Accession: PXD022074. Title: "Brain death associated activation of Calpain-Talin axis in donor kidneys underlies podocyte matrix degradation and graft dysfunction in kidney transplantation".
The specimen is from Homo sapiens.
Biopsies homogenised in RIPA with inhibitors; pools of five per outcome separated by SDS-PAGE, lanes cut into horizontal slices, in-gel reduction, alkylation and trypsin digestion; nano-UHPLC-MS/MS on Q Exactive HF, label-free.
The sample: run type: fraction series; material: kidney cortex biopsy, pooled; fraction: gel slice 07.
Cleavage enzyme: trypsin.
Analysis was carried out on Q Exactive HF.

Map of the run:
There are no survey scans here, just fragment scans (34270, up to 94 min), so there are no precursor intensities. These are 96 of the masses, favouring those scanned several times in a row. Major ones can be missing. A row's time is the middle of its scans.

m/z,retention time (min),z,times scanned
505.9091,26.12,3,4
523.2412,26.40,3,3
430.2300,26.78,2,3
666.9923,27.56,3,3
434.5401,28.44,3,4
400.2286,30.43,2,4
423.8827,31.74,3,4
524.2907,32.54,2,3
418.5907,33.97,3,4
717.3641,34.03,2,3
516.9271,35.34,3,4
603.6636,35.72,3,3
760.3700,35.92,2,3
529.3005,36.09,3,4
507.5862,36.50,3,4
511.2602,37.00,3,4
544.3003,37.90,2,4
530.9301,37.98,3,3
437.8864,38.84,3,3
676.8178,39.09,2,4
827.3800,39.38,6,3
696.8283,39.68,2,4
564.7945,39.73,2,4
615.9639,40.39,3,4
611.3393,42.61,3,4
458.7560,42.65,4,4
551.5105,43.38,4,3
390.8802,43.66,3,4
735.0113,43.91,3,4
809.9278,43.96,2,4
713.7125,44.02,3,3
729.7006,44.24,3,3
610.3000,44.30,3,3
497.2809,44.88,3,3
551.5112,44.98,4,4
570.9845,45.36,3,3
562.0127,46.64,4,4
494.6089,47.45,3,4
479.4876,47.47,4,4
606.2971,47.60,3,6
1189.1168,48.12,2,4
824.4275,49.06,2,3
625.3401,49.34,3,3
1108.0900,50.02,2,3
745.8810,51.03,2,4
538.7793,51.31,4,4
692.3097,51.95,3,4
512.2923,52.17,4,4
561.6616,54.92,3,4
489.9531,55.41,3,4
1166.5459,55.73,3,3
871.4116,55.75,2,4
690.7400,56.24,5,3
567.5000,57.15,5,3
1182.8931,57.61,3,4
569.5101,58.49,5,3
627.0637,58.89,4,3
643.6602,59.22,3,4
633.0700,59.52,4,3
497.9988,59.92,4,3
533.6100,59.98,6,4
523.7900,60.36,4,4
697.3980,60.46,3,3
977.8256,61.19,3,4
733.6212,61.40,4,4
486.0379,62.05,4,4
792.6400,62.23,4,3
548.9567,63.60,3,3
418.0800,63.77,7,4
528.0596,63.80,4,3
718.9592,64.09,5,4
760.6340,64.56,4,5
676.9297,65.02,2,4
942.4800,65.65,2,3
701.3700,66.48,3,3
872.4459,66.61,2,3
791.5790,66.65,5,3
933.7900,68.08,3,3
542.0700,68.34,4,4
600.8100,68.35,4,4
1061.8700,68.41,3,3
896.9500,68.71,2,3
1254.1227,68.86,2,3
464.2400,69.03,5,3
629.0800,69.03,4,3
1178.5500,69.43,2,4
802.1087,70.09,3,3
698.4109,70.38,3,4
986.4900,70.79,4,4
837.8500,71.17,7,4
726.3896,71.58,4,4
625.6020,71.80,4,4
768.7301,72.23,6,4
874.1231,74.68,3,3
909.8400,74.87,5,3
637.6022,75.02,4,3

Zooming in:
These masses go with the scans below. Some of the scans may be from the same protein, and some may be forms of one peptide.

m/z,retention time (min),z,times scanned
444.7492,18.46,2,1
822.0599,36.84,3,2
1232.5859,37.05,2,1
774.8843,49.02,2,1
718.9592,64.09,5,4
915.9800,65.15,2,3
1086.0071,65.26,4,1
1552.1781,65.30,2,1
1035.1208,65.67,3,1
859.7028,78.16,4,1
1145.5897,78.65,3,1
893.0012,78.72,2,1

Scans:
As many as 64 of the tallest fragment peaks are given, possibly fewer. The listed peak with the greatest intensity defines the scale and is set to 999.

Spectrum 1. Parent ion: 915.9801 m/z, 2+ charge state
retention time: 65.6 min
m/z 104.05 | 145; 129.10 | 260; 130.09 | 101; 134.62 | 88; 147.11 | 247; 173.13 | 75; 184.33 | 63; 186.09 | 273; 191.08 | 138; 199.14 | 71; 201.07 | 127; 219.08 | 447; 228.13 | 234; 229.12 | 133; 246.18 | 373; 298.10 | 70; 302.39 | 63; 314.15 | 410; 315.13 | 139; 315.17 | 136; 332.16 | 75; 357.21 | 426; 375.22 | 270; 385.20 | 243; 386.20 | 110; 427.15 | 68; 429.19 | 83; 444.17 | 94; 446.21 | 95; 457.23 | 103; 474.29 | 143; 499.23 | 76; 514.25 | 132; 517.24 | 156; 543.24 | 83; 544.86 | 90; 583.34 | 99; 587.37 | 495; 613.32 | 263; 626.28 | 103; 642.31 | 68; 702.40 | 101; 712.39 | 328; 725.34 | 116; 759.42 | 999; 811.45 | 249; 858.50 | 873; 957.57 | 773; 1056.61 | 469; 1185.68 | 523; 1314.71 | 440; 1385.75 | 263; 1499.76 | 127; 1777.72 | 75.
Peak identities: 147.11 = y1 +K; 246.18 = y2 +V; 375.22 = y3 +E; 474.29 = y4 +V; 587.37 = y5 +L; 702.40 = y6 +D; 759.42 = y7 +G; 858.50 = y8 +V; 957.57 = y9 +V; 1056.61 = y10 +V; 1185.68 = y11 +E; 1314.71 = y12 +E; 1385.75 = y13 +A; 219.08 = b2 +MS; 332.16 = b3 +I; 446.21 = b4 +N; 517.24 = b5 +A; 129.10 = y1-18; 130.09 = y1-17; 357.21 = y3-18; 201.07 = b2-18; 314.15 = b3-18; 499.23 = b5-18; 191.08 = a2; 186.09 = NA internal; 199.14 = VV internal; 228.13 = IN internal; 229.12 = EV internal; 315.13 = NAE internal; 315.17 = SIN internal; 385.20 = VGDL internal; 386.20 = SINA internal; 444.17 = NAEE internal; 457.23 = EEVV internal; 104.05 = M immonium
Candidate: MSINAEEVVVGDLVEVK (secure)
From: Sodium/potassium-transporting ATPase subunit alpha-1 (ATP1A1, P05023)

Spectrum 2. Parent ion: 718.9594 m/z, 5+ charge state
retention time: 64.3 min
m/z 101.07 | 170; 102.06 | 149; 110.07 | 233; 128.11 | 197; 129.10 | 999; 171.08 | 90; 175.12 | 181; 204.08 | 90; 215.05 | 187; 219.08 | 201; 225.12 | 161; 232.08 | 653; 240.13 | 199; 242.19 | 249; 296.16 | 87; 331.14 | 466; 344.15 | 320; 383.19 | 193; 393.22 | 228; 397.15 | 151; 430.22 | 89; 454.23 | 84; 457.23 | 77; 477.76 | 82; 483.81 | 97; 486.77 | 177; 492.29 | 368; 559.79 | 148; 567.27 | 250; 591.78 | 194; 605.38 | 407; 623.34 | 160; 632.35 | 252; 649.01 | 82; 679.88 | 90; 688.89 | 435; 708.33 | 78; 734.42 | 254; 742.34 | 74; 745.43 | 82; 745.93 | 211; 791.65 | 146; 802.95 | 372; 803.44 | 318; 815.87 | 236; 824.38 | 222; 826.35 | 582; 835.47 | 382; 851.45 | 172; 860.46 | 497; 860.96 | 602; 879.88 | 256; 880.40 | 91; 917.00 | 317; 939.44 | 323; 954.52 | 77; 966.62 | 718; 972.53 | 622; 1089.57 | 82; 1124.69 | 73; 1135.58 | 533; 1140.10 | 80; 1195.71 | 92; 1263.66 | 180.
Peak identities: 175.12 = y1 +R; 393.22 = y3 +FA; 492.29 = y4 +V; 605.38 = y5 +I; 734.42 = y6 +E; 835.47 = y7 +T; 972.53 = y8 +H; 486.77 = y8^2; 1135.58 = y9 +Y; 632.35 = y10^2 +K; 688.89 = y11^2 +L; 745.43 = y12^2 +I; 802.95 = y13^2 +D; 860.46 = y14^2 +D; 917.00 = y15^2 +L; 232.08 = b2 +AC[Carbamidomethyl]; 331.14 = b3 +V; 430.22 = b4 +V; 567.27 = b5 +H; 826.35 = b8 +GSD; 939.44 = b9 +L; 591.78 = b11^2 +KD; 815.87 = b15^2; 879.88 = b16^2 +Q; 954.52 = y8-18; 477.76 = y8-18^2; 623.34 = y10-18^2; 679.88 = y11-18^2; 851.45 = y14-18^2; 742.34 = b14-18^2; 204.08 = a2; 242.19 = LK internal; 344.15 = LDD internal; 397.15 = HGSD internal; 457.23 = LDDI internal; 101.07 = Q immonium; 102.06 = E immonium; 110.07 = H immonium; 860.96 = y14^2 iso1
Candidate: AC[Carbamidomethyl]VVHGSDLKDMTSEQLDDILKYHTEIVFAR (secure)
From: Sodium/potassium-transporting ATPase subunit alpha-1 (ATP1A1, P05023)

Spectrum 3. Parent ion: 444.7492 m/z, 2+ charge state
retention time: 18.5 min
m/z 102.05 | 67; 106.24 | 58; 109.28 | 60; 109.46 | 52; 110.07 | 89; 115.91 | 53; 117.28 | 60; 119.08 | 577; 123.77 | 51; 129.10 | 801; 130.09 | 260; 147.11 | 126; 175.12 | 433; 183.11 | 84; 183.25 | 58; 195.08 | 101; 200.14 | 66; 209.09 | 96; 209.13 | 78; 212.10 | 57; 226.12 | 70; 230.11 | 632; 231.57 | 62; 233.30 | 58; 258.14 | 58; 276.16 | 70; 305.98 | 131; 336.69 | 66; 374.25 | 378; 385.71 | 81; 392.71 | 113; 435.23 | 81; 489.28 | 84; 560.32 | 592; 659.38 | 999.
Peak identities: 175.12 = y1 +R; 374.25 = y3 +AK; 489.28 = y4 +D; 560.32 = y5 +A; 659.38 = y6 +V; 230.11 = b2 +TQ; 385.71 = y7-17^2; 212.10 = b2-18; 200.14 = AK internal
Candidate: TQVADAKR (secure)
From: Inter-alpha-trypsin inhibitor heavy chain H2 (ITIH2, P19823)

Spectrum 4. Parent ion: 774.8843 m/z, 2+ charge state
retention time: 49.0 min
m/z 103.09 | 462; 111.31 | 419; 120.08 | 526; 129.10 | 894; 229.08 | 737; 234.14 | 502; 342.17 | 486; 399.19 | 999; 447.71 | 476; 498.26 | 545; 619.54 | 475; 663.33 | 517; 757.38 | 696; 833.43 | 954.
Peak identities: 234.14 = y2 +SK; 663.33 = y7; 833.43 = y9 +GI; 229.08 = b2 +[Acetyl]-AD; 342.17 = b3 +I; 399.19 = b4 +G; 498.26 = b5 +V; 129.10 = y1-18
Candidate: [Acetyl]-ADIGVAM[Oxidation]GIAGSDVSK (uncertain)
From: Sodium/potassium-transporting ATPase subunit alpha-1 (ATP1A1, P05023) (or a close relative), if the peptide is right

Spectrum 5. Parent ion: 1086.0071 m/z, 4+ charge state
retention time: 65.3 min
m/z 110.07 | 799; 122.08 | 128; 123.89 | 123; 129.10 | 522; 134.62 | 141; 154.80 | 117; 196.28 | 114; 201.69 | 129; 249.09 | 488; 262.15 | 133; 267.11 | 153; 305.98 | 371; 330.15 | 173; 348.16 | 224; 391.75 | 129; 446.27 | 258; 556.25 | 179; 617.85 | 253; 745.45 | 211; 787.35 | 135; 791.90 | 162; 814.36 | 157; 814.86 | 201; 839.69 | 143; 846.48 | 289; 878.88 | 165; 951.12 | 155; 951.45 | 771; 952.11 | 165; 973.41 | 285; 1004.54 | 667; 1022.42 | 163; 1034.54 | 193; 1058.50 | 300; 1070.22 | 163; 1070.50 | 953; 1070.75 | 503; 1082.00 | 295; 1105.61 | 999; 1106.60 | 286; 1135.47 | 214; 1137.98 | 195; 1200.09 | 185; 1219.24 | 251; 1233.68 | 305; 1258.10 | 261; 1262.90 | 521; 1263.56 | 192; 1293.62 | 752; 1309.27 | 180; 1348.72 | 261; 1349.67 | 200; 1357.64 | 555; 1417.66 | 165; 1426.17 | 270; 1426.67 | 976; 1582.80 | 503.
Peak identities: 262.15 = y2 +SR; 446.27 = y4 +AL; 846.48 = y7 +TWL; 1004.54 = y9 +SA; 1105.61 = y10 +T; 1233.68 = y11 +K; 1348.72 = y12 +D; 1582.80 = y14 +SF; 791.90 = y14^2; 1034.54 = y19^2; 1200.09 = y22^2 +TTE; 1357.64 = y25^2 +EAD; 1426.17 = y26^2 +H; 951.12 = y26^3; 249.09 = b2 +M[Oxidation]T; 348.16 = b3 +V; 556.25 = b5 +AH; 1135.47 = b9; 814.36 = b13^2; 878.88 = b14^2 +E; 1022.42 = b17^2 +ADT; 1417.66 = y26-17^2; 330.15 = b3-18; 267.11 = HE internal; 110.07 = H immonium; 814.86 = b13^2 iso1
Candidate: M[Oxidation]TVAHMWFDNQIHEADTTENQSGVSFDKTSATWLALSR (probable)
From: Sodium/potassium-transporting ATPase subunit alpha-1 (ATP1A1, P05023)

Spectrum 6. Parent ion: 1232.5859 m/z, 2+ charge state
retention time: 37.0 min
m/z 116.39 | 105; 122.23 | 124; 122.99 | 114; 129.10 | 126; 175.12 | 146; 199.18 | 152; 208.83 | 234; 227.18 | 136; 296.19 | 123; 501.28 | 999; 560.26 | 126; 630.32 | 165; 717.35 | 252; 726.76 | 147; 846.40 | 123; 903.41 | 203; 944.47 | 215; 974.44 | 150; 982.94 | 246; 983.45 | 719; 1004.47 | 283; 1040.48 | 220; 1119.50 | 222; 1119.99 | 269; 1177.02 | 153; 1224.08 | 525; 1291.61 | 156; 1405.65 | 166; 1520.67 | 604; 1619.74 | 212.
Peak identities: 175.12 = y1 +R; 501.28 = y4 +PQT; 630.32 = y5 +E; 717.35 = y6 +S; 846.40 = y7 +E; 903.41 = y8 +G; 1004.47 = y9 +T; 1291.61 = y12 +SSL; 1405.65 = y13 +N; 1520.67 = y14 +D; 1619.74 = y15 +V; 982.94 = y18^2 +GC[Carbamidomethyl]K; 1040.48 = y19^2 +N[Deamidated]; 1119.50 = y21^2 +SA; 227.18 = b2 +II; 944.47 = b9; 974.44 = y18-17^2; 296.19 = b3-18; 199.18 = a2; 1224.08 = precursor-17^2
Candidate: IISAN[Deamidated]GC[Carbamidomethyl]KVDNSSLTGESEPQTR (secure)
From: Sodium/potassium-transporting ATPase subunit alpha-1 (ATP1A1, P05023)

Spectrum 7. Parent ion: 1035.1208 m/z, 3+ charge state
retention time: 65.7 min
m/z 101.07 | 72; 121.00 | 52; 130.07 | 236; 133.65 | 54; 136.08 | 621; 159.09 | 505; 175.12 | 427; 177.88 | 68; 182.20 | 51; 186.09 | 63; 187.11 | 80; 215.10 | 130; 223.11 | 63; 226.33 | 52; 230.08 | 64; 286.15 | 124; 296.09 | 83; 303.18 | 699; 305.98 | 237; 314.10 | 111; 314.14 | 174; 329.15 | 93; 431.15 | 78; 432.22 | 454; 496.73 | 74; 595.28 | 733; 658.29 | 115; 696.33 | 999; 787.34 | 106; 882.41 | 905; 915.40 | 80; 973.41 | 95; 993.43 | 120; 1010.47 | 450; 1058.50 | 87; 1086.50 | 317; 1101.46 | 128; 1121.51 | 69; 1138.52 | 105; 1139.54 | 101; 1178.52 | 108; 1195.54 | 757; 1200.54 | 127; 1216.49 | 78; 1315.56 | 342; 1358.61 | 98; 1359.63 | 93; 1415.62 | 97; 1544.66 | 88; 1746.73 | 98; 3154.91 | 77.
Peak identities: 175.12 = y1 +R; 303.18 = y2 +Q; 432.22 = y3 +E; 595.28 = y4 +Y; 696.33 = y5 +T; 882.41 = y6 +W; 1010.47 = y7 +Q; 1138.52 = y8 +Q; 1195.54 = y9 +G; 1358.61 = y10 +Y; 215.10 = b2 +VD; 787.34 = b6; 973.41 = b7 +W; 1086.50 = b8 +I; 1200.54 = b9 +N; 1315.56 = b10 +D; 658.29 = b10^2; 286.15 = y2-17; 993.43 = y7-17; 496.73 = y7-18^2; 1121.51 = y8-17; 1178.52 = y9-17; 187.11 = a2; 1058.50 = a8; 186.09 = GQ internal; 230.08 = ND internal; 314.14 = GQQ internal; 329.15 = NDV internal; 101.07 = Q immonium; 136.08 = Y immonium; 159.09 = W immonium
Candidate: VDWDDRWINDVEDSYGQQWTYEQR (secure)
From: Sodium/potassium-transporting ATPase subunit alpha-1 (ATP1A1, P05023)

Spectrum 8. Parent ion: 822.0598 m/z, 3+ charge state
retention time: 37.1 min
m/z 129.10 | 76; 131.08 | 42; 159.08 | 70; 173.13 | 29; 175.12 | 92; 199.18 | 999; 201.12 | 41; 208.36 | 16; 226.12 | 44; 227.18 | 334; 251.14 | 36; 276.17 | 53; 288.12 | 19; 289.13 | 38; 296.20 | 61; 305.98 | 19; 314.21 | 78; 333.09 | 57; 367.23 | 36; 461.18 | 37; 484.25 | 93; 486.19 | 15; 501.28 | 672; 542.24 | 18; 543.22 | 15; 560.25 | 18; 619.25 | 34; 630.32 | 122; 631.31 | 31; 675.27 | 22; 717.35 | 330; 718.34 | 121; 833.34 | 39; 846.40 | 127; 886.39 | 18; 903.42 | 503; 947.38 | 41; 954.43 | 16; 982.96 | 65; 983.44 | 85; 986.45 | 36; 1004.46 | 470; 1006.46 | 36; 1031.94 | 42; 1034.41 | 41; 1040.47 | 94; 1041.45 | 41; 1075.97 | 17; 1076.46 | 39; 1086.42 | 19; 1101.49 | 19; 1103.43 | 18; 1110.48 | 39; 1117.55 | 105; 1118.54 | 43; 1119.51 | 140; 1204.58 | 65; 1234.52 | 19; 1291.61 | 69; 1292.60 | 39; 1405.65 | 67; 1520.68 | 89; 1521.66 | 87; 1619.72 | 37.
The same neutral mass as scan 6, in a different charge state and at about the same time. Shared peaks include scan 6's y7, y8, y9, y12, y13, y14, y19^2 and y21^2.
Peak identities: 175.12 = y1 +R; 276.17 = y2 +T; 501.28 = y4 +PQ; 251.14 = y4^2; 630.32 = y5 +E; 717.35 = y6 +S; 846.40 = y7 +E; 903.42 = y8 +G; 1004.46 = y9 +T; 1117.55 = y10 +L; 1204.58 = y11 +S; 1291.61 = y12 +S; 1405.65 = y13 +N; 1520.68 = y14 +D; 1040.47 = y19^2; 1075.97 = y20^2 +A; 1119.51 = y21^2 +S; 227.18 = b2 +II; 314.21 = b3 +S; 484.25 = y4-17; 886.39 = y8-17; 986.45 = y9-18; 1031.94 = y19-17^2; 296.20 = b3-18; 367.23 = b4-18; 199.18 = a2; 131.08 = SA-28 internal; 159.08 = SA internal; 173.13 = IS-28 internal; 201.12 = IS internal; 226.12 = PQ internal; 288.12 = TGE internal; 289.13 = C[Carbamidomethyl]K internal; 333.09 = N[Deamidated]GC[Carbamidomethyl] internal; 461.18 = N[Deamidated]GC[Carbamidomethyl]K internal
Candidate: IISAN[Deamidated]GC[Carbamidomethyl]KVDNSSLTGESEPQTR (probable)
From: Sodium/potassium-transporting ATPase subunit alpha-1 (ATP1A1, P05023)

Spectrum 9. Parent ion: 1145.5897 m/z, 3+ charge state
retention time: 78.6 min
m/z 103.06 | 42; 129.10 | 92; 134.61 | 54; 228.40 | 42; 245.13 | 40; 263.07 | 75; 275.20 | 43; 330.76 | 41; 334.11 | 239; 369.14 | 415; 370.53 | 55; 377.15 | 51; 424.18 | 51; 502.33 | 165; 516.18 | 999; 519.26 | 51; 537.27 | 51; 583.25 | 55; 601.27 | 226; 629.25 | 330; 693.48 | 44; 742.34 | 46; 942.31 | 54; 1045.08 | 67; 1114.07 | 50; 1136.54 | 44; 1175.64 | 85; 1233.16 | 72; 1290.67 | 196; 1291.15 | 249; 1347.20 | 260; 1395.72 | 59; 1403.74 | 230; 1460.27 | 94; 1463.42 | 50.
Peak identities: 275.20 = y2 +KK; 502.33 = y4 +NL; 1045.08 = y19^2; 1175.64 = y21^2 +NF; 1233.16 = y22^2 +D; 1290.67 = y23^2 +D; 1347.20 = y24^2 +L; 1403.74 = y25^2 +L; 1460.27 = y26^2 +I; 369.14 = b4; 516.18 = b5 +M[Oxidation]; 629.25 = b6 +I; 742.34 = b7 +L; 129.10 = y1-18; 263.07 = DM[Oxidation] internal; 334.11 = ADM[Oxidation] internal
Candidate: [Gln->pyro-Glu]-QAADM[Oxidation]ILLDDNFASIVTGVEEGRLIFDNLKK (probable)
From: Sodium/potassium-transporting ATPase subunit alpha-1 (ATP1A1, P05023) (or a close relative)

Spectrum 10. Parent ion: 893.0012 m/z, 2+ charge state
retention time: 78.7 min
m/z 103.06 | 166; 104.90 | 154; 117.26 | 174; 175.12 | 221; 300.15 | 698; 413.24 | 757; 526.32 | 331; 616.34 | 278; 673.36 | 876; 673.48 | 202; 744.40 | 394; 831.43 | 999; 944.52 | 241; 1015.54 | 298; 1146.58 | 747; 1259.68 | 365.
Peak identities: 175.12 = y1 +R; 616.34 = y6; 673.36 = y7 +G; 744.40 = y8 +A; 831.43 = y9 +S; 944.52 = y10 +L; 1015.54 = y11 +A; 1146.58 = y12 +M; 1259.68 = y13 +L; 300.15 = b3 +DAL; 413.24 = b4 +L; 526.32 = b5 +L
Candidate: DALLLLMALSAGSPTVGR (secure)
From: FHF complex subunit HOOK-interacting protein 1B (FHIP1B, Q8N612)

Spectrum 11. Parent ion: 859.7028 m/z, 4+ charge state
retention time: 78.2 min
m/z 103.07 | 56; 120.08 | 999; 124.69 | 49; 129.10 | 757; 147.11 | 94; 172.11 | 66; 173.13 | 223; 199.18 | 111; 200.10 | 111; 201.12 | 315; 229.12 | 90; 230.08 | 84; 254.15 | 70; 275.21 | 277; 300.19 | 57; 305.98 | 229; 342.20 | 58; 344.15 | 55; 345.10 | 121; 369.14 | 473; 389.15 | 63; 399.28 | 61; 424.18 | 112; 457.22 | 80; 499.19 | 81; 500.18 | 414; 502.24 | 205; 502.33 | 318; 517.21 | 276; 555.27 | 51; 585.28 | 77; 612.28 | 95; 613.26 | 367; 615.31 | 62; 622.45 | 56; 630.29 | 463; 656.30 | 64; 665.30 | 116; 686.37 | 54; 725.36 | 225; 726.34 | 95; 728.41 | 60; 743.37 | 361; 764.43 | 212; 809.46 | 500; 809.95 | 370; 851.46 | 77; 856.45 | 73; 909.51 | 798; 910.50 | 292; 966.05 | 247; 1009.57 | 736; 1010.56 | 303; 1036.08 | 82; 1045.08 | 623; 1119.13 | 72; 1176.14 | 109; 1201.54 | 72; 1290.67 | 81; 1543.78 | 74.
Against scan 9, this peptide measures about 1.03 Da heavier. Recurring here: that scan's y2, y4, y19^2 and y23^2. Moved by the same mass: scan 9's b5 to 517.21, b6 to 630.29, b7 to 743.37.
Peak identities: 147.11 = y1 +K; 275.21 = y2 +K; 502.33 = y4 +NL; 764.43 = y6 +FD; 809.46 = y14^2; 909.51 = y16^2 +VT; 966.05 = y17^2 +I; 1009.57 = y18^2 +S; 1045.08 = y19^2 +A; 1290.67 = y23^2; 200.10 = b2 +QA; 517.21 = b5 +ADM; 630.29 = b6 +I; 743.37 = b7 +L; 856.45 = b8 +L; 129.10 = y1-18; 851.46 = y15-17^2; 1036.08 = y19-18^2; 369.14 = b4-17; 499.19 = b5-18; 500.18 = b5-17; 612.28 = b6-18; 613.26 = b6-17; 725.36 = b7-18; 726.34 = b7-17; 172.11 = a2; 173.13 = SI-28 internal; 201.12 = SI internal; 229.12 = LD internal; 230.08 = DN internal; 300.19 = SIV internal; 342.20 = LLD internal; 344.15 = LDD internal; 345.10 = DDN internal; 389.15 = AADM internal; 120.08 = F immonium
Candidate: QAADMILLDDNFASIVTGVEEGRLIFDNLKK (probable)
From: Sodium/potassium-transporting ATPase subunit alpha-1 (ATP1A1, P05023) (or a close relative)

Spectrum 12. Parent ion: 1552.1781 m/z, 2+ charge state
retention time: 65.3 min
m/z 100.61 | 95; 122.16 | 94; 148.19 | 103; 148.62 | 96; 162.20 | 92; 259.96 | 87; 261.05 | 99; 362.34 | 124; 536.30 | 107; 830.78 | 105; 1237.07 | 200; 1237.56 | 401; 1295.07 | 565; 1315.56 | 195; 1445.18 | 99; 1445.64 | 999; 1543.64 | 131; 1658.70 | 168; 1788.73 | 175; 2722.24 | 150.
Peak identities: 1445.64 = y11; 1237.07 = y19^2; 1315.56 = b10; 1658.70 = b13 +VED; 1543.64 = precursor-17^2; 1237.56 = y19^2 iso1
Candidate: VDWDDRWINDVEDSYGQQWTYEQR (uncertain)
From: Sodium/potassium-transporting ATPase subunit alpha-1 (ATP1A1, P05023), if the peptide is right

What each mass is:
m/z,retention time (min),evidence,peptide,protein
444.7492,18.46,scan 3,TQVADAKR,ITIH2
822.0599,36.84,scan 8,IISAN[Deamidated]GC[Carbamidomethyl]KVDNSSLTGESEPQTR,ATP1A1
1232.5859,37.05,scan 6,IISAN[Deamidated]GC[Carbamidomethyl]KVDNSSLTGESEPQTR,ATP1A1
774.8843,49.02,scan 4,[Acetyl]-ADIGVAM[Oxidation]GIAGSDVSK (only a guess),"ATP1A1 (or a close relative), if the peptide is right"
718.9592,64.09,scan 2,AC[Carbamidomethyl]VVHGSDLKDMTSEQLDDILKYHTEIVFAR,ATP1A1
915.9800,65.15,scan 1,MSINAEEVVVGDLVEVK,ATP1A1
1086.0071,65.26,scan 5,M[Oxidation]TVAHMWFDNQIHEADTTENQSGVSFDKTSATWLALSR,ATP1A1
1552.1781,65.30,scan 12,VDWDDRWINDVEDSYGQQWTYEQR (uncertain),"ATP1A1, if the peptide is right"
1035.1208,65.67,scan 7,VDWDDRWINDVEDSYGQQWTYEQR,ATP1A1
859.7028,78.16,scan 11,QAADMILLDDNFASIVTGVEEGRLIFDNLKK,ATP1A1 (or a close relative)
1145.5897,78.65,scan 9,[Gln->pyro-Glu]-QAADM[Oxidation]ILLDDNFASIVTGVEEGRLIFDNLKK,ATP1A1 (or a close relative)
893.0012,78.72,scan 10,DALLLLMALSAGSPTVGR,FHIP1B

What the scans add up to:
- Scans 1, 2, 5, 6, 7, 8, 9 and 11: 6 peptides of Sodium/potassium-transporting ATPase subunit alpha-1 (ATP1A1, P05023). These scans cover residues 178-194, 205-227, 386-423, 662-692, 744-774 and 888-911 of its 1023 residues. 1 of the peptides could also come from a close relative. Scans 4 and 12 may belong here too.